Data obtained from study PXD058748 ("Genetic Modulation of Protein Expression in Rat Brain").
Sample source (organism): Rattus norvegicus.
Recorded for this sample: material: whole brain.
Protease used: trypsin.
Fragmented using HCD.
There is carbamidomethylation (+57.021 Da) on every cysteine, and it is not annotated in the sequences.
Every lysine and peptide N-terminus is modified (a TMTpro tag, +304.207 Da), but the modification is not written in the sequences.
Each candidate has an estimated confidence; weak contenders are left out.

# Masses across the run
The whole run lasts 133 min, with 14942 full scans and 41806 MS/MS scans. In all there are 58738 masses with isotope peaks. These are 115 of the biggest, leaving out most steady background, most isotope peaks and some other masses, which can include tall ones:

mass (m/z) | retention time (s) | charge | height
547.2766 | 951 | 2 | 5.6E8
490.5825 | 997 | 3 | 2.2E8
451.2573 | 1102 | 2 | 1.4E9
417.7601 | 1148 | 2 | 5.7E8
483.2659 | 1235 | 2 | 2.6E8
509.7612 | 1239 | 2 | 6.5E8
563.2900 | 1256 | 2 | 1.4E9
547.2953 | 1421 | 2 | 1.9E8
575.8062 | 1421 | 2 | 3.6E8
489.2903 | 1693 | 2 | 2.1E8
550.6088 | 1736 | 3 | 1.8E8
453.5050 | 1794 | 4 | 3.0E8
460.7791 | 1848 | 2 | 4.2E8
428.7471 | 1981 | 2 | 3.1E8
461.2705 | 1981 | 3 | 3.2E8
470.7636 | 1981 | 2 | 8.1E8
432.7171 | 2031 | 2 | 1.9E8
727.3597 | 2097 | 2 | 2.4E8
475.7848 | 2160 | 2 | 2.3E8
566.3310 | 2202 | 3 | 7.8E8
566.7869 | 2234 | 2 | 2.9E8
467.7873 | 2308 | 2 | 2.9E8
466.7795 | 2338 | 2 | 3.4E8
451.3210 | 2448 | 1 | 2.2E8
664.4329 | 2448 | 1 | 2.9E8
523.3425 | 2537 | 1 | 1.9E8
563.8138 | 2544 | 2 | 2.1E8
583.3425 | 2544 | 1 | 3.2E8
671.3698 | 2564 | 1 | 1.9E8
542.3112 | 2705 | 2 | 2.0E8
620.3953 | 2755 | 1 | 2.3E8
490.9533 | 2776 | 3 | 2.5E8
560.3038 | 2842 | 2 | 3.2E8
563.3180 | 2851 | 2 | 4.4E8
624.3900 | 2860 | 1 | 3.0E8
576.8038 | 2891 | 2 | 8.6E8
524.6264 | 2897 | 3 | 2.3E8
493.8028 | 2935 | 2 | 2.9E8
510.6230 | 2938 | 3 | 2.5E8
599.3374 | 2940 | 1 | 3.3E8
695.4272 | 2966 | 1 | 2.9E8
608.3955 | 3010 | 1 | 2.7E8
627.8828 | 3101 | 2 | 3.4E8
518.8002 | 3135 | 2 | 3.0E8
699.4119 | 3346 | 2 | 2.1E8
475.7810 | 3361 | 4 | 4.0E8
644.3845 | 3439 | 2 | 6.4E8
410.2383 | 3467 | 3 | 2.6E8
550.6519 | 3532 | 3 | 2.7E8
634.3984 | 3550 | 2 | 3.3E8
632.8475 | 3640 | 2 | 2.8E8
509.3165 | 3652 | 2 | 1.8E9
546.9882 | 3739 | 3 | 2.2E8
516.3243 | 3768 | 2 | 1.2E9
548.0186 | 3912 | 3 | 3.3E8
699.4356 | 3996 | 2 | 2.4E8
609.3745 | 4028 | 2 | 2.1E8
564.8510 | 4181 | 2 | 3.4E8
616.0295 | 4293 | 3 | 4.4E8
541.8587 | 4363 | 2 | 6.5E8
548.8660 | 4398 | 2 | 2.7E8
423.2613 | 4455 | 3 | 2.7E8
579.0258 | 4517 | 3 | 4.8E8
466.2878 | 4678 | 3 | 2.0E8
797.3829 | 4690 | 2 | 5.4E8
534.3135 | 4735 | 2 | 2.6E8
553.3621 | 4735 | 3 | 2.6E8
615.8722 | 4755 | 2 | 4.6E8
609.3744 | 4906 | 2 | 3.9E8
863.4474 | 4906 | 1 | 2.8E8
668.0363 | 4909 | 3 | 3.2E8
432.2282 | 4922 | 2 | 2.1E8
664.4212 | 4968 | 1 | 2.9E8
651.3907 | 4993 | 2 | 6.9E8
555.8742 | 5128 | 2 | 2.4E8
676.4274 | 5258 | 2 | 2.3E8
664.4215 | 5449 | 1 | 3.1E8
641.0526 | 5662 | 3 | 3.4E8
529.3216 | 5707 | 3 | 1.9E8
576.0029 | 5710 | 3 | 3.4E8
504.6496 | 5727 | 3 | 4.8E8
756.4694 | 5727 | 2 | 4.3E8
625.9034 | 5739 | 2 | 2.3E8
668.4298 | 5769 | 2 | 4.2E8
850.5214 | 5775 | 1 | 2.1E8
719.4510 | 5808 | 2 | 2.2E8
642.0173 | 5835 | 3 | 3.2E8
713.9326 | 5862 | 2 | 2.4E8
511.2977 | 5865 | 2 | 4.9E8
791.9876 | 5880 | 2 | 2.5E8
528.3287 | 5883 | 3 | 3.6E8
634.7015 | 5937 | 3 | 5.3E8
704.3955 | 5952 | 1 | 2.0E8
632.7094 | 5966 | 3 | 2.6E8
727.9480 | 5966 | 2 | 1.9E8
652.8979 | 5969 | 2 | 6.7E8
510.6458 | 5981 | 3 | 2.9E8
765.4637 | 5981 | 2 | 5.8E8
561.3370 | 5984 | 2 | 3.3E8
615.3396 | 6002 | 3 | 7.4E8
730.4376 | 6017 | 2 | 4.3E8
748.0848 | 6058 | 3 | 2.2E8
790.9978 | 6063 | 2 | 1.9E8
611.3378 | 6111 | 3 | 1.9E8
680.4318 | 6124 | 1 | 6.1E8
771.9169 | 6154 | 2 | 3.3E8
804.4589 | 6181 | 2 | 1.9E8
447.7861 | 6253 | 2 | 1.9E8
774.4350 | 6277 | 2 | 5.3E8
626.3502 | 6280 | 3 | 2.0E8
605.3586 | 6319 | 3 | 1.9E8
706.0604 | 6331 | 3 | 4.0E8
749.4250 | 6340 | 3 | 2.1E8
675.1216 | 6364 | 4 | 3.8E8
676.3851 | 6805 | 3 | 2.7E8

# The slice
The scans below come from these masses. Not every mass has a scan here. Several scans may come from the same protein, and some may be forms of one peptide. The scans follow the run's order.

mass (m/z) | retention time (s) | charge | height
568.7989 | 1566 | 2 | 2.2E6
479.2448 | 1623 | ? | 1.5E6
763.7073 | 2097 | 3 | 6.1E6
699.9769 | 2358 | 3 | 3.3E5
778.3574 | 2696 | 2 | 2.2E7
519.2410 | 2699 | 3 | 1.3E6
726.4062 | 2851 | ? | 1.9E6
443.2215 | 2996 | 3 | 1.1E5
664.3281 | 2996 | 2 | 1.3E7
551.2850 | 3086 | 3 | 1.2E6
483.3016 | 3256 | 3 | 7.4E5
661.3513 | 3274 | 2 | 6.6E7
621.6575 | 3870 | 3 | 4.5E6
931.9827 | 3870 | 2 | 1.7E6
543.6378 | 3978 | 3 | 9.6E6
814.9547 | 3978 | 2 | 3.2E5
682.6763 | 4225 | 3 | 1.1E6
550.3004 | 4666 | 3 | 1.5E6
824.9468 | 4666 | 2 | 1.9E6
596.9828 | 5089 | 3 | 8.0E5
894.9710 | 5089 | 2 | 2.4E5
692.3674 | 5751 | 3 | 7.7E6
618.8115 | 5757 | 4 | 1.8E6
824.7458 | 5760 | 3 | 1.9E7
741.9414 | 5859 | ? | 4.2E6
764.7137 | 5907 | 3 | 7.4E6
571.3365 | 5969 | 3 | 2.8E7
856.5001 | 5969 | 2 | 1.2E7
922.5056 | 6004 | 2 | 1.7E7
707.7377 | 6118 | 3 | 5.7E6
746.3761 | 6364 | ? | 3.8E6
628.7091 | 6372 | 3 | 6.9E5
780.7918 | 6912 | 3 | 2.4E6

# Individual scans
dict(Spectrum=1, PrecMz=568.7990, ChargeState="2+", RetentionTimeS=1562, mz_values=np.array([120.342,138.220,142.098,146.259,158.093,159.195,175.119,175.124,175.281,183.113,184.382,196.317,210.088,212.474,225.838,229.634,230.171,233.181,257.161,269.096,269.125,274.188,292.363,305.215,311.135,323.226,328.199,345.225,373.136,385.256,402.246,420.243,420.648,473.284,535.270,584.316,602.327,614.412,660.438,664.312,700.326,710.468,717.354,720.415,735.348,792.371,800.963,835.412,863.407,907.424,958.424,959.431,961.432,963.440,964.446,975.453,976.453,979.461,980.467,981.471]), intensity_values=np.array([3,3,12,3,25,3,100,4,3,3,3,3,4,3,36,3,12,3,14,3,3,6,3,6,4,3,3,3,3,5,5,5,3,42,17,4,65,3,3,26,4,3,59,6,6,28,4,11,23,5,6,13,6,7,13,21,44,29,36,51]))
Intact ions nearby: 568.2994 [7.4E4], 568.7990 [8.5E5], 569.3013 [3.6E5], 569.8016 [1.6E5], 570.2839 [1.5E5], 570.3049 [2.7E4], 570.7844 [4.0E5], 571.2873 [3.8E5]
Candidate sequences: {"DDEAGAVR": "99%"}
Source protein: Tapasin-related protein (Tapbpl, A6ILT2)
Marked peaks:
- 175.12: y(1)
- 274.19: y(2)
- 345.23: y(3)
- 402.25: y(4)
- 473.28: y(5)
- 602.33: y(6)
- 717.35: y(7)
- 420.24: b(1)
- 535.27: b(2)
- 664.31: b(3)
- 735.35: b(4)
- 792.37: b(5)
- 863.41: b(6)
- 158.09: y(1)-NH3
- 257.16: y(2)-NH3
- 328.20: y(3)-NH3
- 584.32: y(6)-H2O
- 700.33: y(7)-NH3
- 835.41: a(6)
- 373.14: internal DEAG
- 305.22: whole tag

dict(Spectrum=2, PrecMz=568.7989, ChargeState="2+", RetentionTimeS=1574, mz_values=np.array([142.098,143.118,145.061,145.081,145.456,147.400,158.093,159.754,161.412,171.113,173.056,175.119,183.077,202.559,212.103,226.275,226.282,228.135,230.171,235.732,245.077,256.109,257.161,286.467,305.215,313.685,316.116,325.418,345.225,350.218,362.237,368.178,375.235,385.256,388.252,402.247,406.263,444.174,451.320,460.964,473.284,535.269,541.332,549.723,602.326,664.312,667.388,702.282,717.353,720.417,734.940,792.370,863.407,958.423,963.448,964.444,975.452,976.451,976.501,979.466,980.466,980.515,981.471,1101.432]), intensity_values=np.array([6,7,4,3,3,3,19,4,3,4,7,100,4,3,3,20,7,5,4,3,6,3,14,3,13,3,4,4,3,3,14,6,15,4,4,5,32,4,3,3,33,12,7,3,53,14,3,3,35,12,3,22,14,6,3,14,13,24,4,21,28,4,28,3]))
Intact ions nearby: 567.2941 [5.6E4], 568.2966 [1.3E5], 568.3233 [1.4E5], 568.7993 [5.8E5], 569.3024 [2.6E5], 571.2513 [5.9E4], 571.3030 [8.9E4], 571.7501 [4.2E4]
Same precursor as scan 1 and at about the same time. Recurring here: that scan's b(5), b(6), y(1), y(3), y(4), y(5), y(6) and y(7).
Candidate sequences: {"DDEAGAVR": "99%"}
Source protein: Tapasin-related protein (Tapbpl, A6ILT2)
Marked peaks:
- 175.12: y(1)
- 345.23: y(3)
- 402.25: y(4)
- 473.28: y(5)
- 602.33: y(6)
- 717.35: y(7)
- 535.27: b(2)
- 664.31: b(3)
- 792.37: b(5)
- 863.41: b(6)
- 158.09: y(1)-NH3
- 257.16: y(2)-NH3
- 143.12: internal AV-CO
- 171.11: internal AV
- 228.14: internal GAV
- 245.08: internal DE
- 316.12: internal DEA
- 305.22: whole tag

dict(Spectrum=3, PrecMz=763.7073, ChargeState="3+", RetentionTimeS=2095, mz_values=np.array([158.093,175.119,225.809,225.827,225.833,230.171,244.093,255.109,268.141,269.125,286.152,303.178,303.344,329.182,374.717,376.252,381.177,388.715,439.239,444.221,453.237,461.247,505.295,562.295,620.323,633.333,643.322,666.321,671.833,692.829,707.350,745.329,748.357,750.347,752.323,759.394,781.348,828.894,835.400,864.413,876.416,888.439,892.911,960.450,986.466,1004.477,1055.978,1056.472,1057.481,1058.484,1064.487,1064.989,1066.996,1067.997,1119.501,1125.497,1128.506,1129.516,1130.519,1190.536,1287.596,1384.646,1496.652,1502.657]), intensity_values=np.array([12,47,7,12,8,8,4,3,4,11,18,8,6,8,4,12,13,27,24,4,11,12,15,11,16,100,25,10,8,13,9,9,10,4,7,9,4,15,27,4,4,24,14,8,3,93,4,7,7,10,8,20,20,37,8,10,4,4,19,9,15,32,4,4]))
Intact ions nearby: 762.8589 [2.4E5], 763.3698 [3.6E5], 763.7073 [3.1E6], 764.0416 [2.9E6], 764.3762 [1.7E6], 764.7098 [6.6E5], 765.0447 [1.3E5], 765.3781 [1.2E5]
Candidate sequences: {"AEDREPPADGAQDATGTQR": "99%"}
Source protein: Ubiquitin carboxyl-terminal hydrolase 8 (Usp8, D3ZN39)
Marked peaks:
- 175.12: y(1)
- 303.18: y(2)
- 461.25: y(4)
- 562.30: y(5)
- 633.33: y(6)
- 748.36: y(7)
- 876.42: y(8)
- 1004.48: y(10)
- 1119.50: y(11)
- 1190.54: y(12)
- 1287.60: y(13)
- 1384.65: y(14)
- 692.83: y(14)(2+)
- 835.40: y(16)(2+)
- 892.91: y(17)(2+)
- 376.25: b(1)
- 505.30: b(2)
- 620.32: b(3)
- 388.72: b(4)(2+)
- 453.24: b(5)(2+)
- 643.32: b(9)(2+)
- 671.83: b(10)(2+)
- 707.35: b(11)(2+)
- 828.89: b(13)(2+)
- 864.41: b(14)(2+)
- 158.09: y(1)-NH3
- 286.15: y(2)-NH3
- 444.22: y(4)-NH3
- 986.47: y(10)-H2O
- 1496.65: y(15)-NH3
- 759.39: b(4)-NH3
- 888.44: b(5)-NH3
- 244.09: internal QD
- 381.18: internal PPAD

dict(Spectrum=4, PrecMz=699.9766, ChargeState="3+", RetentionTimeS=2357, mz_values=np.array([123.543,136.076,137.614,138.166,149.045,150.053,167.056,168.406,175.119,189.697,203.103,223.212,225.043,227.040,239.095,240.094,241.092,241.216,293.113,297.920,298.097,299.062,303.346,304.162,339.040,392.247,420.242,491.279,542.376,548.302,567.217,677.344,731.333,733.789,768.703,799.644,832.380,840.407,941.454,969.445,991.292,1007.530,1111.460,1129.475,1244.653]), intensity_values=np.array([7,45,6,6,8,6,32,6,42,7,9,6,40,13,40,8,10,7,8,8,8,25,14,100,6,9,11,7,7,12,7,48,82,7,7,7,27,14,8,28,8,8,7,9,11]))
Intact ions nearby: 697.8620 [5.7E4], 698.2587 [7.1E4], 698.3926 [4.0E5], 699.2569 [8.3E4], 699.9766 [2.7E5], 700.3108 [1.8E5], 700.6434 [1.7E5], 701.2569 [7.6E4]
Candidate sequences: {"DAGEYECHTPNTDER": "99%"}
Source protein: Immunoglobulin superfamily member 3 (Igsf3, A0A8I6AJX2)
Marked peaks:
- 175.12: y(1)
- 304.16: y(2)
- 731.33: y(6)
- 832.38: y(7)
- 420.24: b(1)
- 491.28: b(2)
- 548.30: b(3)
- 677.34: b(4)
- 840.41: b(5)
- 969.45: b(6)
- 1129.48: b(7)
- 392.25: a(1)
- 941.45: a(6)
- 293.11: internal EY
- 298.10: internal CH
- 136.08: immonium Y

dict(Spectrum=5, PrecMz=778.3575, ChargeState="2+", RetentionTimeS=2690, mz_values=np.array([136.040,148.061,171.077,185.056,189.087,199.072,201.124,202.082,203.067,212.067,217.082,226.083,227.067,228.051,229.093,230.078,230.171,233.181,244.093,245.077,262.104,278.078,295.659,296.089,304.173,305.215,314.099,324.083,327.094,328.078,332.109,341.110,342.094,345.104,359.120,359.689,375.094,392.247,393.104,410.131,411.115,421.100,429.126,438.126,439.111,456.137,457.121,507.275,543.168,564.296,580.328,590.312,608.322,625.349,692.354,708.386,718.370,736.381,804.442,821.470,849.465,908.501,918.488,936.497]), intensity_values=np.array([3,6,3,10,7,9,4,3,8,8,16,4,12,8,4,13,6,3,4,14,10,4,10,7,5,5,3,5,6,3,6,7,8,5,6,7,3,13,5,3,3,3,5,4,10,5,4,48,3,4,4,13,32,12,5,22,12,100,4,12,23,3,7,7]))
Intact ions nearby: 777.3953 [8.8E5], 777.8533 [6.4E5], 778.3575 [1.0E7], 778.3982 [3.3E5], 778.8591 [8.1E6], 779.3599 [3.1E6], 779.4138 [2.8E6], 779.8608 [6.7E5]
Candidate sequences: {"SDTQLSEDNNE": "99%"}
Source protein: a variant or close relative of Ankyrin 2 (Ank2, A0A0G2KAS9)
Marked peaks:
- 148.06: y(1)
- 262.10: y(2)
- 392.25: b(1)
- 507.28: b(2)
- 608.32: b(3)
- 736.38: b(4)
- 849.47: b(5)
- 936.50: b(6)
- 244.09: y(2)-H2O
- 245.08: y(2)-NH3
- 359.12: y(3)-NH3
- 590.31: b(3)-H2O
- 718.37: b(4)-H2O
- 918.49: b(6)-H2O
- 580.33: a(3)
- 708.39: a(4)
- 821.47: a(5)
- 908.50: a(6)
- 189.09: internal DT-CO
- 199.07: internal DT-H2O
- 201.12: internal LS
- 202.08: internal DN-CO
- 217.08: internal DT
- 229.09: internal NN
- 230.08: internal DN
- 314.10: internal SED-H2O
- 332.11: internal SED
- 305.22: whole tag

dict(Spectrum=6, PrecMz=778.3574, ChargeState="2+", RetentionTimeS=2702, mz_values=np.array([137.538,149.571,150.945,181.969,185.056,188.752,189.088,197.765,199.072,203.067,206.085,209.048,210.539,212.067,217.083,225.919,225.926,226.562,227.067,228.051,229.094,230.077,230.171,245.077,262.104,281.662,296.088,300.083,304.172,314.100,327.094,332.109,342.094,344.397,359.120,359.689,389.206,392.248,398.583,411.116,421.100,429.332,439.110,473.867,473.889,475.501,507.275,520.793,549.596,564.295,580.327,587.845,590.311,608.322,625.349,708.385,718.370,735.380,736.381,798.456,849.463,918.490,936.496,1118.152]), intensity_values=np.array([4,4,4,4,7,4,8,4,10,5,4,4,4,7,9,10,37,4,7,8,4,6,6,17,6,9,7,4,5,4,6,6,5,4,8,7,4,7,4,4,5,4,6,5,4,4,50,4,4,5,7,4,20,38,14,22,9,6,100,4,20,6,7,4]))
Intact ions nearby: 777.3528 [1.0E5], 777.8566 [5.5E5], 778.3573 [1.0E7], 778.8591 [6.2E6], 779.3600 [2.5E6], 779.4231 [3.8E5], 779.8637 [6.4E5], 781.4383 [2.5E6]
The same precursor as scan 5 and at about the same time. Recurring here: scan 5's b(1), b(2), b(3), b(4), b(5), b(6) and y(2).
Candidate sequences: {"SDTQLSEDNNE": "99%"}
Source protein: a variant or close relative of Ankyrin 2 (Ank2, A0A0G2KAS9)
Marked peaks:
- 262.10: y(2)
- 392.25: b(1)
- 507.28: b(2)
- 608.32: b(3)
- 736.38: b(4)
- 849.46: b(5)
- 936.50: b(6)
- 245.08: y(2)-NH3
- 359.12: y(3)-NH3
- 590.31: b(3)-H2O
- 718.37: b(4)-H2O
- 918.49: b(6)-H2O
- 580.33: a(3)
- 708.39: a(4)
- 189.09: internal DT-CO
- 199.07: internal DT-H2O
- 217.08: internal DT
- 229.09: internal NN
- 230.08: internal DN
- 314.10: internal SED-H2O
- 332.11: internal SED

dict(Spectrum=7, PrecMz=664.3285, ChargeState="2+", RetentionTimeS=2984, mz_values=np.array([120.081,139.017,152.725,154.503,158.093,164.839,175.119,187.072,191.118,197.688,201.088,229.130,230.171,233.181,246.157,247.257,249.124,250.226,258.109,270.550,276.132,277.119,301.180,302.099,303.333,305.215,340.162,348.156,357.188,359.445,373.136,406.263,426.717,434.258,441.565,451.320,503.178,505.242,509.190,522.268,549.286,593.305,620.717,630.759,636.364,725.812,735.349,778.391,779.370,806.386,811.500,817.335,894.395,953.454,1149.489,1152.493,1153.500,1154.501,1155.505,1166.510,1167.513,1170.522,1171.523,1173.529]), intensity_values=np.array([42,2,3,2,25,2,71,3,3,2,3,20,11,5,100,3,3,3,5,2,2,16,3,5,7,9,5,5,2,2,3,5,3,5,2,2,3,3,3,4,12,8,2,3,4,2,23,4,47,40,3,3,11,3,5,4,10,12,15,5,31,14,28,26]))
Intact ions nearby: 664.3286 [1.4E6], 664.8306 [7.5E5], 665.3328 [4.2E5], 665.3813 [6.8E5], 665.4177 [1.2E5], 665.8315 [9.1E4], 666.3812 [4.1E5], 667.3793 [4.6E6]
Candidate sequences: {"EDDAAFEAR": "99%"}
Source protein: Ankyrin 2 (Ank2, A0A0G2KAS9)
Marked peaks:
- 175.12: y(1)
- 246.16: y(2)
- 522.27: y(4)
- 593.31: y(5)
- 779.37: y(7)
- 894.40: y(8)
- 434.26: b(1)
- 549.29: b(2)
- 735.35: b(4)
- 806.39: b(5)
- 953.45: b(6)
- 158.09: y(1)-NH3
- 229.13: y(2)-NH3
- 357.19: y(3)-H2O
- 505.24: y(4)-NH3
- 406.26: a(1)
- 778.39: a(5)
- 187.07: internal DA
- 201.09: internal EA
- 249.12: internal FE-CO
- 258.11: internal DAA
- 277.12: internal FE
- 302.10: internal DDA
- 348.16: internal AFE
- 373.14: internal DDAA
- 120.08: immonium F
- 305.22: whole tag

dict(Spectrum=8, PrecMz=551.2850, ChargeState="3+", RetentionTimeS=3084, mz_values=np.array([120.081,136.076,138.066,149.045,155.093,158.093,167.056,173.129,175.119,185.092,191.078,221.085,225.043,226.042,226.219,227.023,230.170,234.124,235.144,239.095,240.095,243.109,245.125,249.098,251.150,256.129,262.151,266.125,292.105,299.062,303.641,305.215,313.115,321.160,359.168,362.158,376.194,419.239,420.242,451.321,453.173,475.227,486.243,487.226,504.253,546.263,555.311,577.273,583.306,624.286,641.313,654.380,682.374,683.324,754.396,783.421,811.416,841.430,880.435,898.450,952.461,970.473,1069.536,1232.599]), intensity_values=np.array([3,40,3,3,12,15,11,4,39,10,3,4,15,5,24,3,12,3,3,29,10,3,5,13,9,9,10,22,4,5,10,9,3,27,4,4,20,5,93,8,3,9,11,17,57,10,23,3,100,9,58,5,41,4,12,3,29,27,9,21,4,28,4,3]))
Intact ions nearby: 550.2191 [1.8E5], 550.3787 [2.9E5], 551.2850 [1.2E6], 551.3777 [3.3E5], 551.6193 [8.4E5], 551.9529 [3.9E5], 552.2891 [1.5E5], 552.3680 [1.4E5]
Candidate sequences: {"DYVESLHQNSR": "99%"}
Source protein: Small G protein signaling modulator 1 (Sgsm1, A0A8I6A6E1)
Marked peaks:
- 175.12: y(1)
- 262.15: y(2)
- 376.19: y(3)
- 504.25: y(4)
- 641.31: y(5)
- 321.16: y(5)(2+)
- 754.40: y(6)
- 841.43: y(7)
- 970.47: y(8)
- 1069.54: y(9)
- 1232.60: y(10)
- 420.24: b(1)
- 583.31: b(2)
- 682.37: b(3)
- 811.42: b(4)
- 898.45: b(5)
- 158.09: y(1)-NH3
- 245.13: y(2)-NH3
- 359.17: y(3)-NH3
- 486.24: y(4)-H2O
- 487.23: y(4)-NH3
- 624.29: y(5)-NH3
- 952.46: y(8)-H2O
- 880.44: b(5)-H2O
- 555.31: a(2)
- 654.38: a(3)
- 783.42: a(4)
- 243.11: internal QN
- 251.15: internal LH
- 266.13: internal HQ
- 136.08: immonium Y
- 305.22: whole tag

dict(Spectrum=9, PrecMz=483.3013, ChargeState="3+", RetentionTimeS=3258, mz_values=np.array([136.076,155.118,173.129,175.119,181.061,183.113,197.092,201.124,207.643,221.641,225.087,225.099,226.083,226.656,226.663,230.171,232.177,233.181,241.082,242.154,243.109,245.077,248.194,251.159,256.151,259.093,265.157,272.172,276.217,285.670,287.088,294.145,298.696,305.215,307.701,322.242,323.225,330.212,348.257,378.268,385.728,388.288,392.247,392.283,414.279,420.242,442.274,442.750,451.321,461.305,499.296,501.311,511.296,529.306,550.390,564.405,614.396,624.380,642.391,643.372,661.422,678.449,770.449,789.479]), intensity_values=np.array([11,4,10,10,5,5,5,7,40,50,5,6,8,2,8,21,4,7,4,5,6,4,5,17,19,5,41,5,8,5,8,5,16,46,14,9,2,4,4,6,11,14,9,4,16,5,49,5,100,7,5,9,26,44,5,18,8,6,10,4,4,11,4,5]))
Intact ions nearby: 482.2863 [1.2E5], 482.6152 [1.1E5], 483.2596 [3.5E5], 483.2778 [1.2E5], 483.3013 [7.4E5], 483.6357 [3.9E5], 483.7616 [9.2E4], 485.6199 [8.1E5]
Candidate sequences: {"HSIQNIK": "99%"}
Source protein: Formin homology 2 domain containing 3 (Fhod3, F1LRX2)
Marked peaks:
- 451.32: y(1)
- 564.41: y(2)
- 678.45: y(3)
- 442.27: b(1)
- 221.64: b(1)(2+)
- 529.31: b(2)
- 265.16: b(2)(2+)
- 642.39: b(3)
- 770.45: b(4)
- 385.73: b(4)(2+)
- 442.75: b(5)(2+)
- 499.30: b(6)(2+)
- 661.42: y(3)-NH3
- 789.48: y(4)-NH3
- 511.30: b(2)-H2O
- 256.15: b(2)-H2O(2+)
- 624.38: b(3)-H2O
- 414.28: a(1)
- 501.31: a(2)
- 614.40: a(3)
- 173.13: internal SI-CO
- 183.11: internal SI-H2O
- 201.12: internal SI
- 243.11: internal QN
- 305.22: whole tag

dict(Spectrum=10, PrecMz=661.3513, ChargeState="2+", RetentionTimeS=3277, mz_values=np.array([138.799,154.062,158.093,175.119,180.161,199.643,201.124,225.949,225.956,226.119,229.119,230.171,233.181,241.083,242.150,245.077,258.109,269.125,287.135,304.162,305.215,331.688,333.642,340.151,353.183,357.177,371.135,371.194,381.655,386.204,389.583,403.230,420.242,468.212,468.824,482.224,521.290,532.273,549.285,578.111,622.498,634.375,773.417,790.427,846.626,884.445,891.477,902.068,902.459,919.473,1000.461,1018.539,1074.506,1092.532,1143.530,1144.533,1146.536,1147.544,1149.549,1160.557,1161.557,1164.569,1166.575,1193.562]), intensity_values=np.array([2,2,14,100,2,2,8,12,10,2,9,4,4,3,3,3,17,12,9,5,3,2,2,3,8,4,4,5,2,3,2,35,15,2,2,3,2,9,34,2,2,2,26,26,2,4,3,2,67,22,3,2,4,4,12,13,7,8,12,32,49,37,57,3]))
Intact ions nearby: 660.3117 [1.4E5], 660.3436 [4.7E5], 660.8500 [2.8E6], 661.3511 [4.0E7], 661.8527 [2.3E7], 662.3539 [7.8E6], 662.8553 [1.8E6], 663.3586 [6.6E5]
Candidate sequences: {"DEIQEVER": "98%"}
Source protein: Cytoplasmic aconitate hydratase (Aco1, Q63270)
Marked peaks:
- 175.12: y(1)
- 304.16: y(2)
- 403.23: y(3)
- 532.27: y(4)
- 773.42: y(6)
- 902.46: y(7)
- 420.24: b(1)
- 549.29: b(2)
- 790.43: b(4)
- 919.47: b(5)
- 1018.54: b(6)
- 158.09: y(1)-NH3
- 287.14: y(2)-NH3
- 386.20: y(3)-NH3
- 884.45: y(7)-H2O
- 521.29: a(2)
- 634.38: a(3)
- 891.48: a(5)
- 201.12: internal EV-CO
- 229.12: internal EV
- 242.15: internal IQ
- 258.11: internal QE
- 353.18: internal EIQ-H2O
- 357.18: internal QEV
- 371.19: internal EIQ
- 305.22: whole tag

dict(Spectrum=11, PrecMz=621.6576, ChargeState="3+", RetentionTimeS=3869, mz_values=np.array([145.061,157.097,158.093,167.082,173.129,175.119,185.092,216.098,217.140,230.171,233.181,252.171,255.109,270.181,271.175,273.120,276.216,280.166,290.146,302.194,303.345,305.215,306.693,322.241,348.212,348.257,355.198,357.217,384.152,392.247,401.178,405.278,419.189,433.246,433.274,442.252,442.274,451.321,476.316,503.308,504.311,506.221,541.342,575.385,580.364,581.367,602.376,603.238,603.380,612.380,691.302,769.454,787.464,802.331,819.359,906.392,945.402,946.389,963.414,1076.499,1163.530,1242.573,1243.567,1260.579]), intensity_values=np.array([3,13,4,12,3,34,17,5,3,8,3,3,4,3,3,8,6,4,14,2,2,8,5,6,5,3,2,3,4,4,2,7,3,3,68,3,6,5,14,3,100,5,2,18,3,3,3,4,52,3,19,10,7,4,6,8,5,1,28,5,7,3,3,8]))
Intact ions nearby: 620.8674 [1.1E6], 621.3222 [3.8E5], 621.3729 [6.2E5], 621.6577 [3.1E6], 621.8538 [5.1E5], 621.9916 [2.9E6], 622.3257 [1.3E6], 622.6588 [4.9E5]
Candidate sequences: {"QAVPSIGSQANSEDR": "99%"}
Source protein: Cyclin-dependent kinase inhibitor 1B (Cdkn1b, A0ABK0LCD0)
Marked peaks:
- 175.12: y(1)
- 290.15: y(2)
- 419.19: y(3)
- 506.22: y(4)
- 691.30: y(6)
- 819.36: y(7)
- 906.39: y(8)
- 963.41: y(9)
- 1076.50: y(10)
- 1163.53: y(11)
- 1260.58: y(12)
- 433.27: b(1)
- 504.31: b(2)
- 603.38: b(3)
- 787.46: b(5)
- 158.09: y(1)-NH3
- 273.12: y(2)-NH3
- 401.18: y(3)-H2O
- 603.24: y(5)-NH3
- 802.33: y(7)-NH3
- 945.40: y(9)-H2O
- 946.39: y(9)-NH3
- 1242.57: y(12)-H2O
- 1243.57: y(12)-NH3
- 769.45: b(5)-H2O
- 405.28: a(1)
- 476.32: a(2)
- 575.39: a(3)
- 145.06: internal GS
- 157.10: internal PS-CO
- 167.08: internal PS-H2O
- 185.09: internal PS
- 216.10: internal SQ
- 355.20: internal AVPS
- 305.22: whole tag

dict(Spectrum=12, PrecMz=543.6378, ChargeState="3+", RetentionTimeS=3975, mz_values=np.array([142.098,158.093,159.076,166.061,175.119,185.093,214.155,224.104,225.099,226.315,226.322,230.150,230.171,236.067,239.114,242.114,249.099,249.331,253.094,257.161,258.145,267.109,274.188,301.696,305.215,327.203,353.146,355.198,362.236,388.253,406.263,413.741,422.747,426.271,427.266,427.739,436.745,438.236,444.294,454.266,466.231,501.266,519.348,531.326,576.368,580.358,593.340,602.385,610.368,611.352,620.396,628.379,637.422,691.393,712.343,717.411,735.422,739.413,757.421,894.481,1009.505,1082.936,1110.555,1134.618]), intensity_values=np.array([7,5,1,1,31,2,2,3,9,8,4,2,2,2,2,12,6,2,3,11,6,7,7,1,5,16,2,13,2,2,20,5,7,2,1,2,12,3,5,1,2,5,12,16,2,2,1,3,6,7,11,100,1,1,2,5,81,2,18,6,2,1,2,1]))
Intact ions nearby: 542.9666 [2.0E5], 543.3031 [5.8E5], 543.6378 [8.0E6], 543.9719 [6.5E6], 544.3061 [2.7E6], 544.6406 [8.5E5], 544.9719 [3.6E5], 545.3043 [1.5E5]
Candidate sequences: {"TLTDHEPSGIVR": "99%"}
Source protein: Phospholipid phosphatase-related protein type 4 (Plppr4, Q7TMB7)
Marked peaks:
- 175.12: y(1)
- 274.19: y(2)
- 444.29: y(4)
- 531.33: y(5)
- 628.38: y(6)
- 757.42: y(7)
- 894.48: y(8)
- 1009.51: y(9)
- 1110.56: y(10)
- 406.26: b(1)
- 519.35: b(2)
- 620.40: b(3)
- 735.42: b(4)
- 436.75: b(5)(2+)
- 501.27: b(6)(2+)
- 158.09: y(1)-NH3
- 257.16: y(2)-NH3
- 427.27: y(4)-NH3
- 610.37: y(6)-H2O
- 611.35: y(6)-NH3
- 739.41: y(7)-H2O
- 602.39: b(3)-H2O
- 717.41: b(4)-H2O
- 427.74: b(5)-H2O(2+)
- 185.09: internal PS
- 224.10: internal PSG-H2O
- 225.10: internal DH-CO
- 239.11: internal HE-CO
- 242.11: internal PSG
- 249.10: internal HE-H2O
- 253.09: internal DH
- 258.15: internal SGI
- 267.11: internal HE
- 355.20: internal PSGI
- 454.27: internal PSGIV
- 305.22: whole tag

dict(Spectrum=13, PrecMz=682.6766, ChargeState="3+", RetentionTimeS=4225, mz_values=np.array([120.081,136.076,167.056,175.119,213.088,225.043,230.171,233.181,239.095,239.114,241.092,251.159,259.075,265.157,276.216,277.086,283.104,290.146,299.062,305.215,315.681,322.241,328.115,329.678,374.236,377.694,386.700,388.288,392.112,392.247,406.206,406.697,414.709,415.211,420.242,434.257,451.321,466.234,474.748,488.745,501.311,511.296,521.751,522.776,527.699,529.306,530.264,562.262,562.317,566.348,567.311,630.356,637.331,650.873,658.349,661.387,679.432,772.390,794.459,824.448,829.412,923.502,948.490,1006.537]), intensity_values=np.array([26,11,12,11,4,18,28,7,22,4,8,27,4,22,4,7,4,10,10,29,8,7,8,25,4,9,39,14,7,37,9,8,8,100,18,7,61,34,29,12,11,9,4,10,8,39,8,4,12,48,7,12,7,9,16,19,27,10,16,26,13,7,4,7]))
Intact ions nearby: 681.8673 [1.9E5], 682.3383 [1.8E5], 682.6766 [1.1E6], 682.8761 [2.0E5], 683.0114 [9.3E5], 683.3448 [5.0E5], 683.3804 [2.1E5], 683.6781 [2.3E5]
Candidate sequences: {"SHENGFM[+15.9949]EDLDK": "99%"}
Source protein: Glutamate receptor ionotropic, NMDA 1 (Grin1, P35439)
Marked peaks:
- 451.32: y(1)
- 566.35: y(2)
- 679.43: y(3)
- 794.46: y(4)
- 923.50: y(5)
- 392.25: b(1)
- 529.31: b(2)
- 265.16: b(2)(2+)
- 658.35: b(3)
- 329.68: b(3)(2+)
- 772.39: b(4)
- 386.70: b(4)(2+)
- 829.41: b(5)
- 415.21: b(5)(2+)
- 488.75: b(6)(2+)
- 562.26: b(7)(2+)
- 1006.54: y(6)-CH4SO
- 511.30: b(2)-H2O
- 377.69: b(4)-H2O(2+)
- 406.21: b(5)-H2O(2+)
- 406.70: b(5)-NH3(2+)
- 501.31: a(2)
- 630.36: a(3)
- 259.08: internal M[+15.9949]E-H2O
- 277.09: internal M[+15.9949]E
- 392.11: internal M[+15.9949]ED
- 120.08: immonium F
- 305.22: whole tag

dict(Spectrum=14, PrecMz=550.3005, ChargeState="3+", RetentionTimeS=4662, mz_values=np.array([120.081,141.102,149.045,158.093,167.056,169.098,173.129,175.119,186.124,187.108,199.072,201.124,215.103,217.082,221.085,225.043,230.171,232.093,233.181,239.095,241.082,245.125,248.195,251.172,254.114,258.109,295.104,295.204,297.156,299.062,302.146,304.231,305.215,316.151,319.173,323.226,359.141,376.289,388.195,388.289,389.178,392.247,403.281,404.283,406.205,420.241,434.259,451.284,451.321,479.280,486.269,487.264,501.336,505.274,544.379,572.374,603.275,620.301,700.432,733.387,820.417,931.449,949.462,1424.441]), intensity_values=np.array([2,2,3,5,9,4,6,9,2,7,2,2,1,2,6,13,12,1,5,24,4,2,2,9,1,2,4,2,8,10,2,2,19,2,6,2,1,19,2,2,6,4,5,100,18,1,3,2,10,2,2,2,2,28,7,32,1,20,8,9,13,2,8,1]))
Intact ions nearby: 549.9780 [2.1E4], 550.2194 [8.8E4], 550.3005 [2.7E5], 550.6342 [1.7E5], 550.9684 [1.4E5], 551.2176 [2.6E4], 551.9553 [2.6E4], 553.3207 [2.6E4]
Candidate sequences: {"VPAQESLDVSGSR": "99%"}
Source protein: Cyclin-dependent kinase inhibitor 1B (Cdkn1b, A0ABK0LCD0)
Marked peaks:
- 175.12: y(1)
- 319.17: y(3)
- 406.21: y(4)
- 505.27: y(5)
- 620.30: y(6)
- 733.39: y(7)
- 820.42: y(8)
- 949.46: y(9)
- 404.28: b(1)
- 501.34: b(2)
- 572.37: b(3)
- 700.43: b(4)
- 158.09: y(1)-NH3
- 245.13: y(2)-NH3
- 302.15: y(3)-NH3
- 388.20: y(4)-H2O
- 389.18: y(4)-NH3
- 487.26: y(5)-H2O
- 603.28: y(6)-NH3
- 931.45: y(9)-H2O
- 376.29: a(1)
- 544.38: a(3)
- 141.10: internal PA-CO
- 169.10: internal PA
- 173.13: internal SL-CO
- 187.11: internal VS
- 199.07: internal ES-H2O
- 201.12: internal SL
- 215.10: internal DV
- 217.08: internal ES
- 232.09: internal SGS
- 258.11: internal QE
- 297.16: internal PAQ
- 316.15: internal SLD
- 305.22: whole tag

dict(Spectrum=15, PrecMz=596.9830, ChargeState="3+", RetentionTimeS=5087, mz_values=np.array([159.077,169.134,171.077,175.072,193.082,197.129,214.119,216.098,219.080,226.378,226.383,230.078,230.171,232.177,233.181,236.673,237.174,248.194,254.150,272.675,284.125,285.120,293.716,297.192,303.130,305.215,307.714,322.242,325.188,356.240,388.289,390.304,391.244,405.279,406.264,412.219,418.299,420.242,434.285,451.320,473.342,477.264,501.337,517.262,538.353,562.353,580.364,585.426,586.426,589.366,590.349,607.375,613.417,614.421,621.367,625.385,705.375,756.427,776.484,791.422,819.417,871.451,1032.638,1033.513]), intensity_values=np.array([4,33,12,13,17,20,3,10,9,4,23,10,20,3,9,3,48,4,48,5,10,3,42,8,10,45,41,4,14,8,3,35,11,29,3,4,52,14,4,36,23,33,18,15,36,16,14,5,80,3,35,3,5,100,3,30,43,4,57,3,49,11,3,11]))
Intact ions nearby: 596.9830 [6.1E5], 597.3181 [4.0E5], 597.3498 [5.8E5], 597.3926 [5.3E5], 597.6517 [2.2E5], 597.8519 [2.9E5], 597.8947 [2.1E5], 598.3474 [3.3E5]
Candidate sequences: {"DGIDNVDMSSK": "99%"}
Source protein: P-type phospholipid transporter (Abcb1a, A0A9K3Y745)
Marked peaks:
- 451.32: y(1)
- 538.35: y(2)
- 625.39: y(3)
- 756.43: y(4)
- 871.45: y(5)
- 420.24: b(1)
- 477.26: b(2)
- 590.35: b(3)
- 705.38: b(4)
- 819.42: b(5)
- 1033.51: b(7)
- 607.38: y(3)-H2O
- 562.35: a(3)
- 791.42: a(5)
- 305.22: whole tag

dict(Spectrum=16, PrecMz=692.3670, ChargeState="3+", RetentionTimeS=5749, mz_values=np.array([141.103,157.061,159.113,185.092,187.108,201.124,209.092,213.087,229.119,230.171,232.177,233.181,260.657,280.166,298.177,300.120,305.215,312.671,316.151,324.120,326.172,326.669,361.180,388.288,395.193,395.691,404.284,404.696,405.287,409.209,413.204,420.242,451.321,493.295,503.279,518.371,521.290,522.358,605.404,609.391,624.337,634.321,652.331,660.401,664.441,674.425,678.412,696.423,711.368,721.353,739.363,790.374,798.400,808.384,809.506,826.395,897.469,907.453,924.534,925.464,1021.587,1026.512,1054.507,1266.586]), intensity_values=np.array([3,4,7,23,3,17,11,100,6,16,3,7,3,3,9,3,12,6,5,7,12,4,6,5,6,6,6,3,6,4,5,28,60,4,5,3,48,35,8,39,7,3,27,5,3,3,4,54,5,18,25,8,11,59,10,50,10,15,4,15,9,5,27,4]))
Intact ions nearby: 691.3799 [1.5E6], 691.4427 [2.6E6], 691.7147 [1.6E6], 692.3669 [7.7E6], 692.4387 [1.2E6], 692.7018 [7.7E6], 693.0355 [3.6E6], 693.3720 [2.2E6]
Candidate sequences: {"DTMSSVEPDISSAK": "99%"}
Source protein: Microtubule-associated protein (Map4, A0A8I6ART8)
Marked peaks:
- 451.32: y(1)
- 522.36: y(2)
- 609.39: y(3)
- 696.42: y(4)
- 809.51: y(5)
- 924.53: y(6)
- 1021.59: y(7)
- 420.24: b(1)
- 521.29: b(2)
- 652.33: b(3)
- 739.36: b(4)
- 826.40: b(5)
- 925.46: b(6)
- 1054.51: b(7)
- 1266.59: b(9)
- 678.41: y(4)-H2O
- 503.28: b(2)-H2O
- 634.32: b(3)-H2O
- 721.35: b(4)-H2O
- 808.38: b(5)-H2O
- 907.45: b(6)-H2O
- 493.30: a(2)
- 624.34: a(3)
- 711.37: a(4)
- 798.40: a(5)
- 897.47: a(6)
- 1026.51: a(7)
- 159.11: internal SV-CO
- 185.09: internal PD-CO
- 187.11: internal SV
- 201.12: internal IS
- 213.09: internal PD
- 229.12: internal VE
- 316.15: internal SVE
- 326.17: internal VEP
- 413.20: internal SVEP
- 305.22: whole tag

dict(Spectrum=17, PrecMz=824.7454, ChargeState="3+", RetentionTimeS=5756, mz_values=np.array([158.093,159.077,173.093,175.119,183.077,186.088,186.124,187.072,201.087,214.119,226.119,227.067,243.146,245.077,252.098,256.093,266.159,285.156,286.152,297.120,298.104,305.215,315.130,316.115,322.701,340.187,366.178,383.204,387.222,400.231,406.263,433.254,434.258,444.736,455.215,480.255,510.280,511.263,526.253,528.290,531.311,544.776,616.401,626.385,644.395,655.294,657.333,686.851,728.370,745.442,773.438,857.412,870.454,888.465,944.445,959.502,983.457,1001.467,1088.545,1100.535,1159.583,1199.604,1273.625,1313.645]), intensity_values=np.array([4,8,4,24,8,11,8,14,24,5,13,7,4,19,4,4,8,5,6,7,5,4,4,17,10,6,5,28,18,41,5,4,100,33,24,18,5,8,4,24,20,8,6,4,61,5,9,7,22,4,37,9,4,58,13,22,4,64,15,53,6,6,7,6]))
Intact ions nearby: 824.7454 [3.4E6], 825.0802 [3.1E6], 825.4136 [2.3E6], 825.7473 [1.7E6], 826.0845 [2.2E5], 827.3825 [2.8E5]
Candidate sequences: {"EPLEDAEANVVGSEAEQPQR": "99%"}
Source protein: Neurabin-1 (Ppp1r9a, O35867)
Marked peaks:
- 175.12: y(1)
- 400.23: y(3)
- 528.29: y(4)
- 657.33: y(5)
- 728.37: y(6)
- 857.41: y(7)
- 944.45: y(8)
- 1001.47: y(9)
- 1100.54: y(10)
- 1199.60: y(11)
- 1313.65: y(12)
- 434.26: b(1)
- 531.31: b(2)
- 644.40: b(3)
- 773.44: b(4)
- 888.47: b(5)
- 959.50: b(6)
- 1088.55: b(7)
- 1159.58: b(8)
- 1273.63: b(9)
- 158.09: y(1)-NH3
- 286.15: y(2)-NH3
- 383.20: y(3)-NH3
- 510.28: y(4)-H2O
- 511.26: y(4)-NH3
- 983.46: y(9)-H2O
- 626.39: b(3)-H2O
- 870.45: b(5)-H2O
- 406.26: a(1)
- 616.40: a(3)
- 745.44: a(4)
- 159.08: internal DA-CO
- 173.09: internal AE-CO
- 183.08: internal AE-H2O
- 186.09: internal AN
- 186.12: internal NV-CO
- 187.07: internal DA
- 201.09: internal AE
- 214.12: internal NV
- 226.12: internal QP
- 227.07: internal ED-H2O
- 245.08: internal ED
- 285.16: internal ANV
- 297.12: internal EAN-H2O
- 298.10: internal EDA-H2O
- 315.13: internal EAN
- 316.12: internal EDA
- 340.19: internal PLE
- 455.22: internal PLED
- 526.25: internal PLEDA
- 655.29: internal PLEDAE
- 305.22: whole tag

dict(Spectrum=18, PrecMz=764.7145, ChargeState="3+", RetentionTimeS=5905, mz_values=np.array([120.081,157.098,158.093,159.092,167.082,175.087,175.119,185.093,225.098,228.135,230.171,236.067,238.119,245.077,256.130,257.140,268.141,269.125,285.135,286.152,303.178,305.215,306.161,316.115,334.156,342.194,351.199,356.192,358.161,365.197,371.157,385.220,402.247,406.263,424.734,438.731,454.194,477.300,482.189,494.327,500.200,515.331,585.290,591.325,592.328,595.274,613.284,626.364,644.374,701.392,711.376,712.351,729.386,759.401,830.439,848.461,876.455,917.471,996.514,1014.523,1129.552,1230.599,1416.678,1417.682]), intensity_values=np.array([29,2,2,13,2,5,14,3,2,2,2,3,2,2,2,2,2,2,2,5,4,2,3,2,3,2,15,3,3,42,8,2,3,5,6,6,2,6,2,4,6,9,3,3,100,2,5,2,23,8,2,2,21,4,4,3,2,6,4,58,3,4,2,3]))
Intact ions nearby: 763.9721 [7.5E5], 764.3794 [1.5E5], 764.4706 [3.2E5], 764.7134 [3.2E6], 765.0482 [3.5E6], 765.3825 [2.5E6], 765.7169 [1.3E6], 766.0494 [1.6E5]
Candidate sequences: {"TADHFWTDPSADELVQR": "99%"}
Source protein: Small G protein signaling modulator 1 (Sgsm1, A0A8I6A6E1)
Marked peaks:
- 175.12: y(1)
- 303.18: y(2)
- 402.25: y(3)
- 515.33: y(4)
- 644.37: y(5)
- 759.40: y(6)
- 830.44: y(7)
- 917.47: y(8)
- 1014.52: y(9)
- 1129.55: y(10)
- 1230.60: y(11)
- 1416.68: y(12)
- 406.26: b(1)
- 477.30: b(2)
- 592.33: b(3)
- 729.39: b(4)
- 365.20: b(4)(2+)
- 876.46: b(5)
- 438.73: b(5)(2+)
- 158.09: y(1)-NH3
- 286.15: y(2)-NH3
- 385.22: y(3)-NH3
- 626.36: y(5)-H2O
- 996.51: y(9)-H2O
- 711.38: b(4)-H2O
- 356.19: b(4)-H2O(2+)
- 701.39: a(4)
- 848.46: a(5)
- 157.10: internal PS-CO
- 167.08: internal PS-H2O
- 185.09: internal PS
- 228.14: internal VQ
- 238.12: internal PSA-H2O
- 245.08: internal DE
- 256.13: internal PSA
- 257.14: internal HF-CO
- 285.14: internal HF
- 306.16: internal FW-CO
- 316.12: internal ADE
- 334.16: internal FW
- 358.16: internal DEL
- 371.16: internal DPSA
- 500.20: internal PSADE
- 613.28: internal PSADEL
- 120.08: immonium F
- 159.09: immonium W
- 305.22: whole tag
- 1417.68: y(12) M+1

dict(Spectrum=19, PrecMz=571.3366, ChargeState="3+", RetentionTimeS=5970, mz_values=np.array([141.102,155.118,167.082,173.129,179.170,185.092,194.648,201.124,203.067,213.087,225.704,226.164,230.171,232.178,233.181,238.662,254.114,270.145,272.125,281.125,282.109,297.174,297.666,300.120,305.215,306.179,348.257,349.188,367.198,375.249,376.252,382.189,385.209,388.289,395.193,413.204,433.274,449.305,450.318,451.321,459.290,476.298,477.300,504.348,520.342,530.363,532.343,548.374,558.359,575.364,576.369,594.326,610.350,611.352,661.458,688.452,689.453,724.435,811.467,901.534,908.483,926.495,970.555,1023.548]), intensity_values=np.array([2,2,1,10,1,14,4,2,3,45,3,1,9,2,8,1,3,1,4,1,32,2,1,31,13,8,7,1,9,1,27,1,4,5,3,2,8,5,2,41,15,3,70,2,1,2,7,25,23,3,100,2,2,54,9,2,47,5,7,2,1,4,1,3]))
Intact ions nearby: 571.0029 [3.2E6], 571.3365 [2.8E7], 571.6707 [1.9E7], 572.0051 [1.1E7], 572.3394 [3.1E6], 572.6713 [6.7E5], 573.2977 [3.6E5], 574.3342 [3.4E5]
Candidate sequences: {"ATVIPDSLCK": "99%"}
Source protein: Ankyrin 2 (Ank2, A0A0G2KAS9)
Marked peaks:
- 451.32: y(1)
- 226.16: y(1)(2+)
- 611.35: y(2)
- 306.18: y(2)(2+)
- 724.44: y(3)
- 811.47: y(4)
- 926.50: y(5)
- 1023.55: y(6)
- 376.25: b(1)
- 477.30: b(2)
- 576.37: b(3)
- 689.45: b(4)
- 901.53: b(6)
- 594.33: y(2)-NH3
- 297.67: y(2)-NH3(2+)
- 908.48: y(5)-H2O
- 459.29: b(2)-H2O
- 558.36: b(3)-H2O
- 970.56: b(7)-H2O
- 348.26: a(1)
- 449.31: a(2)
- 548.37: a(3)
- 661.46: a(4)
- 173.13: internal TV-CO
- 185.09: internal PD-CO
- 201.12: internal TV
- 203.07: internal DS
- 213.09: internal PD
- 282.11: internal PDS-H2O
- 300.12: internal PDS
- 413.20: internal IPDS
- 305.22: whole tag

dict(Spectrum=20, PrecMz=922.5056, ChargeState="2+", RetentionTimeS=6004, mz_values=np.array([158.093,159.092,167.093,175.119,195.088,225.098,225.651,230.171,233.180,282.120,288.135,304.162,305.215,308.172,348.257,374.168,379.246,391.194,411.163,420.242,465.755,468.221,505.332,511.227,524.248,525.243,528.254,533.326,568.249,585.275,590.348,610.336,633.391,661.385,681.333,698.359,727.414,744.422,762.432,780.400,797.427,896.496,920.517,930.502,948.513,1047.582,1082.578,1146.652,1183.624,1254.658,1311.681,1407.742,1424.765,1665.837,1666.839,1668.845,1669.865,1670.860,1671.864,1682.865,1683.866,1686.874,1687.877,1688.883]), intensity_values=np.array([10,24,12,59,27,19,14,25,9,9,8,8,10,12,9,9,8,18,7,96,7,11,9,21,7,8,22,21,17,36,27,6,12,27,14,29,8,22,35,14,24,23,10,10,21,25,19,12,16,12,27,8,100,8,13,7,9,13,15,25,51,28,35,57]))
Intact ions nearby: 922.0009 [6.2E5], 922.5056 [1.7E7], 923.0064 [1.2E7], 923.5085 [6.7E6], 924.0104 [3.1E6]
Candidate sequences: {"DLGATWVVLGHSER": "99%"}
Source protein: Triosephosphate isomerase (Tpi1, P48500)
Marked peaks:
- 175.12: y(1)
- 304.16: y(2)
- 391.19: y(3)
- 528.25: y(4)
- 585.28: y(5)
- 698.36: y(6)
- 797.43: y(7)
- 896.50: y(8)
- 1082.58: y(9)
- 1183.62: y(10)
- 1254.66: y(11)
- 1311.68: y(12)
- 1424.77: y(13)
- 420.24: b(1)
- 533.33: b(2)
- 590.35: b(3)
- 661.39: b(4)
- 762.43: b(5)
- 948.51: b(6)
- 1047.58: b(7)
- 1146.65: b(8)
- 727.41: b(11)(2+)
- 158.09: y(1)-NH3
- 374.17: y(3)-NH3
- 511.23: y(4)-NH3
- 568.25: y(5)-NH3
- 681.33: y(6)-NH3
- 780.40: y(7)-NH3
- 1407.74: y(13)-NH3
- 744.42: b(5)-H2O
- 930.50: b(6)-H2O
- 505.33: a(2)
- 633.39: a(4)
- 920.52: a(6)
- 167.09: internal GH-CO
- 195.09: internal GH
- 225.10: internal HS
- 282.12: internal GHS
- 288.14: internal TW
- 308.17: internal LGH
- 411.16: internal GHSE
- 159.09: immonium W
- 305.22: whole tag

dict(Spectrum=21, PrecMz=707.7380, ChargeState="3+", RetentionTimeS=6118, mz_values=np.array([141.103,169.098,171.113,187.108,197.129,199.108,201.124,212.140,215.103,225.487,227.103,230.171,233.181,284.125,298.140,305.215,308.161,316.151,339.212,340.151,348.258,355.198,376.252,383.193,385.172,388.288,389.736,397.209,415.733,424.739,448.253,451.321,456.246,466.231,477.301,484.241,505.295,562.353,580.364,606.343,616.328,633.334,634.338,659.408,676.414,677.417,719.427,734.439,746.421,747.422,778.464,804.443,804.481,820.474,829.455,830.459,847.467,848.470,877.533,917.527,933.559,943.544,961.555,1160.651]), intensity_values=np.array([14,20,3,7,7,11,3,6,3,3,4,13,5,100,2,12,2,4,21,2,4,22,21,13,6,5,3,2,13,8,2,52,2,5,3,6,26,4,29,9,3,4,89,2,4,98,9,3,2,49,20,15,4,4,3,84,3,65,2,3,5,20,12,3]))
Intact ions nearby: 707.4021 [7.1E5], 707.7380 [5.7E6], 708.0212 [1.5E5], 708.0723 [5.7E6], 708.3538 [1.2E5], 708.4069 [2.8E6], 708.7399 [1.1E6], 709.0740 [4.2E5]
Candidate sequences: {"AEEITIPADVTPEK": "99%"}
Source protein: Mitochondrial Rho GTPase 2 (Rhot2, Q7TSA0)
Marked peaks:
- 451.32: y(1)
- 580.36: y(2)
- 677.42: y(3)
- 339.21: y(3)(2+)
- 778.46: y(4)
- 389.74: y(4)(2+)
- 877.53: y(5)
- 1160.65: y(8)
- 376.25: b(1)
- 505.30: b(2)
- 634.34: b(3)
- 747.42: b(4)
- 848.47: b(5)
- 961.56: b(6)
- 562.35: y(2)-H2O
- 659.41: y(3)-H2O
- 616.33: b(3)-H2O
- 830.46: b(5)-H2O
- 943.54: b(6)-H2O
- 348.26: a(1)
- 477.30: a(2)
- 606.34: a(3)
- 719.43: a(4)
- 820.47: a(5)
- 933.56: a(6)
- 141.10: internal PA-CO
- 169.10: internal PA
- 171.11: internal TP-CO
- 187.11: internal DV-CO
- 199.11: internal TP
- 201.12: internal VT
- 215.10: internal DV
- 227.10: internal PE
- 284.13: internal PAD
- 298.14: internal DVT-H2O
- 316.15: internal DVT
- 383.19: internal PADV
- 397.21: internal IPAD
- 484.24: internal PADVT
- 305.22: whole tag

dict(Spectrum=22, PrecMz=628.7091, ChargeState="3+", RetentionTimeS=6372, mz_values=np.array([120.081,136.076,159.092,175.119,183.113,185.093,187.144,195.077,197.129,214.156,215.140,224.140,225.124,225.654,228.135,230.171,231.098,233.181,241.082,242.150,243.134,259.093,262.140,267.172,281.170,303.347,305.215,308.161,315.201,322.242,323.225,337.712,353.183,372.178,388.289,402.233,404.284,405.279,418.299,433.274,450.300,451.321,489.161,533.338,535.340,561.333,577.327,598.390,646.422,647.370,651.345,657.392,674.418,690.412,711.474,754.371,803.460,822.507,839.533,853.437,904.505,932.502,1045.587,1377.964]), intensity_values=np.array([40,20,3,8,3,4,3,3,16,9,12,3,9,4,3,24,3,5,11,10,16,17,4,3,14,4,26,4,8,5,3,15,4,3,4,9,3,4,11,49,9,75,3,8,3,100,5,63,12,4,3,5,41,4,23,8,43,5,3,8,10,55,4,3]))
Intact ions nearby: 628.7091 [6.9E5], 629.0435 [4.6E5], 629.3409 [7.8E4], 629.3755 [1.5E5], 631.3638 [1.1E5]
Candidate sequences: {"QQLEELQLFK": "99%"}
Source protein: Pseudouridylate synthase 7 homolog (Pus7, A0A8I5ZQ13)
Marked peaks:
- 451.32: y(1)
- 598.39: y(2)
- 711.47: y(3)
- 839.53: y(4)
- 433.27: b(1)
- 561.33: b(2)
- 674.42: b(3)
- 803.46: b(4)
- 932.50: b(5)
- 1045.59: b(6)
- 822.51: y(4)-NH3
- 657.39: b(3)-NH3
- 405.28: a(1)
- 533.34: a(2)
- 646.42: a(3)
- 904.51: a(5)
- 214.16: internal QL-CO
- 215.14: internal LE-CO
- 225.12: internal LE-H2O
- 231.10: internal EE-CO
- 241.08: internal EE-H2O
- 242.15: internal QL
- 243.13: internal LE
- 259.09: internal EE
- 372.18: internal LEE
- 120.08: immonium F
- 305.22: whole tag

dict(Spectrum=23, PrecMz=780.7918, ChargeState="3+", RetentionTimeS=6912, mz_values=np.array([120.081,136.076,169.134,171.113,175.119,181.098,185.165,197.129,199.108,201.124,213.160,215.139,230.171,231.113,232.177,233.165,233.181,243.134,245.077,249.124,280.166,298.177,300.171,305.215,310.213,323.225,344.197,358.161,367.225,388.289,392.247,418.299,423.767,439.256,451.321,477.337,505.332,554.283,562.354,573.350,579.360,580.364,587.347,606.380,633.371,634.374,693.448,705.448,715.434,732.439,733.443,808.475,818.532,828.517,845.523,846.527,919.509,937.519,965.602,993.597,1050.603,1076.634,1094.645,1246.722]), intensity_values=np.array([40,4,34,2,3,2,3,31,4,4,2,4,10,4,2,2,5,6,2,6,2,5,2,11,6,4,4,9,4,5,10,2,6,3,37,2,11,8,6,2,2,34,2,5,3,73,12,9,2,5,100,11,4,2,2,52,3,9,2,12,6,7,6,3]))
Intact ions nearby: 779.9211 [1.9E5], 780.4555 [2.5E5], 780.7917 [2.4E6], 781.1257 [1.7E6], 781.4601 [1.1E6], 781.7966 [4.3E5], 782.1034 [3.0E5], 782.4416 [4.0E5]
Candidate sequences: {"SLEVIFTPVIEDIEK": "99%"}
Source protein: Vascular cell adhesion protein 1 (Vcam1, P29534)
Marked peaks:
- 451.32: y(1)
- 580.36: y(2)
- 693.45: y(3)
- 808.48: y(4)
- 937.52: y(5)
- 1050.60: y(6)
- 1246.72: y(8)
- 392.25: b(1)
- 505.33: b(2)
- 634.37: b(3)
- 733.44: b(4)
- 846.53: b(5)
- 993.60: b(6)
- 1094.65: b(7)
- 562.35: y(2)-H2O
- 919.51: y(5)-H2O
- 715.43: b(4)-H2O
- 828.52: b(5)-H2O
- 1076.63: b(7)-H2O
- 477.34: a(2)
- 606.38: a(3)
- 705.45: a(4)
- 818.53: a(5)
- 965.60: a(6)
- 169.13: internal PV-CO
- 171.11: internal TP-CO
- 181.10: internal TP-H2O
- 185.17: internal VI-CO
- 197.13: internal PV
- 199.11: internal TP
- 213.16: internal VI
- 215.14: internal LE-CO
- 231.11: internal FT-H2O
- 243.13: internal LE
- 245.08: internal ED
- 249.12: internal FT
- 280.17: internal TPV-H2O
- 298.18: internal TPV
- 310.21: internal PVI
- 358.16: internal IED
- 439.26: internal PVIE
- 554.28: internal PVIED
- 120.08: immonium F
- 305.22: whole tag

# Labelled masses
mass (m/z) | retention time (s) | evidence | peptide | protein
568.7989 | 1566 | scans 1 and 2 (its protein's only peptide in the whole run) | DDEAGAVR | Tapbpl (rests on one peptide)
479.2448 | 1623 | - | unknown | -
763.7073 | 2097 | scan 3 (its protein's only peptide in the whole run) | AEDREPPADGAQDATGTQR | Usp8 (rests on one peptide)
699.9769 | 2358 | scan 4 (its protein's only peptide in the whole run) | DAGEYECHTPNTDER | Igsf3 (rests on one peptide)
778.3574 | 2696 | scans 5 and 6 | SDTQLSEDNNE | a variant or close relative of Ank2
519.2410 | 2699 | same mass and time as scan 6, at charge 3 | SDTQLSEDNNE | a variant or close relative of Ank2
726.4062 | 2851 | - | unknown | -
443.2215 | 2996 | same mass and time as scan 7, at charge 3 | EDDAAFEAR | Ank2
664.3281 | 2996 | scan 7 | EDDAAFEAR | Ank2
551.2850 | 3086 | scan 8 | DYVESLHQNSR | Sgsm1
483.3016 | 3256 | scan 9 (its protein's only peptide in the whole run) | HSIQNIK | Fhod3 (rests on one peptide)
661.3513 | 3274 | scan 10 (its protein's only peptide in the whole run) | DEIQEVER | Aco1 (rests on one peptide)
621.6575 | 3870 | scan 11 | QAVPSIGSQANSEDR | Cdkn1b
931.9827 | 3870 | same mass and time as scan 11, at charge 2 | QAVPSIGSQANSEDR | Cdkn1b
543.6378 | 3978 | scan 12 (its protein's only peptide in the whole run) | TLTDHEPSGIVR | Plppr4 (rests on one peptide)
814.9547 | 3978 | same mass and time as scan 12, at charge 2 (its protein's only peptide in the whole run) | TLTDHEPSGIVR | Plppr4 (rests on one peptide)
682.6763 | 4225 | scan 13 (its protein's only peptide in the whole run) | SHENGFM[+15.9949]EDLDK | Grin1 (rests on one peptide)
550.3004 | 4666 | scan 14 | VPAQESLDVSGSR | Cdkn1b
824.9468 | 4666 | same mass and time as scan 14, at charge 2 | VPAQESLDVSGSR | Cdkn1b
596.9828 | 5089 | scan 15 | DGIDNVDMSSK | Abcb1a
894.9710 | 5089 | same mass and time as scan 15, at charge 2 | DGIDNVDMSSK | Abcb1a
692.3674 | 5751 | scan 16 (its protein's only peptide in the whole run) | DTMSSVEPDISSAK | Map4 (rests on one peptide)
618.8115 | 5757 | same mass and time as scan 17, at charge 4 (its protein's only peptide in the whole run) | EPLEDAEANVVGSEAEQPQR | Ppp1r9a (rests on one peptide)
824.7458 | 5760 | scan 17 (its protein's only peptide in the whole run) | EPLEDAEANVVGSEAEQPQR | Ppp1r9a (rests on one peptide)
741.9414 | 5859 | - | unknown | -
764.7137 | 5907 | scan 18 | TADHFWTDPSADELVQR | Sgsm1
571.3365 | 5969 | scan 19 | ATVIPDSLCK | Ank2
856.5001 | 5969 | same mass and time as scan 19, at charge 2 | ATVIPDSLCK | Ank2
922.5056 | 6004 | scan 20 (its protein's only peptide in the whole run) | DLGATWVVLGHSER | Tpi1 (rests on one peptide)
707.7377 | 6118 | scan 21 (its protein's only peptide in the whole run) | AEEITIPADVTPEK | Rhot2 (rests on one peptide)
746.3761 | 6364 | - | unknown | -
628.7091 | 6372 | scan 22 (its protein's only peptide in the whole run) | QQLEELQLFK | Pus7 (rests on one peptide)
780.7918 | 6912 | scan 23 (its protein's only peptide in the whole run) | SLEVIFTPVIEDIEK | Vcam1 (rests on one peptide)

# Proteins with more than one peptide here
- Scans 5, 6, 7 and 19: 3 peptides of Ankyrin 2 (Ank2, A0A0G2KAS9) or of its close relatives.
- Scans 8 and 18: 2 peptides of Small G protein signaling modulator 1 (Sgsm1, A0A8I6A6E1). These scans cover residues 187-203 and 243-253 of its 1148 residues.
- Scans 11 and 14: 2 peptides of Cyclin-dependent kinase inhibitor 1B (Cdkn1b, A0ABK0LCD0). These scans cover residues 116-143 of its 212 residues.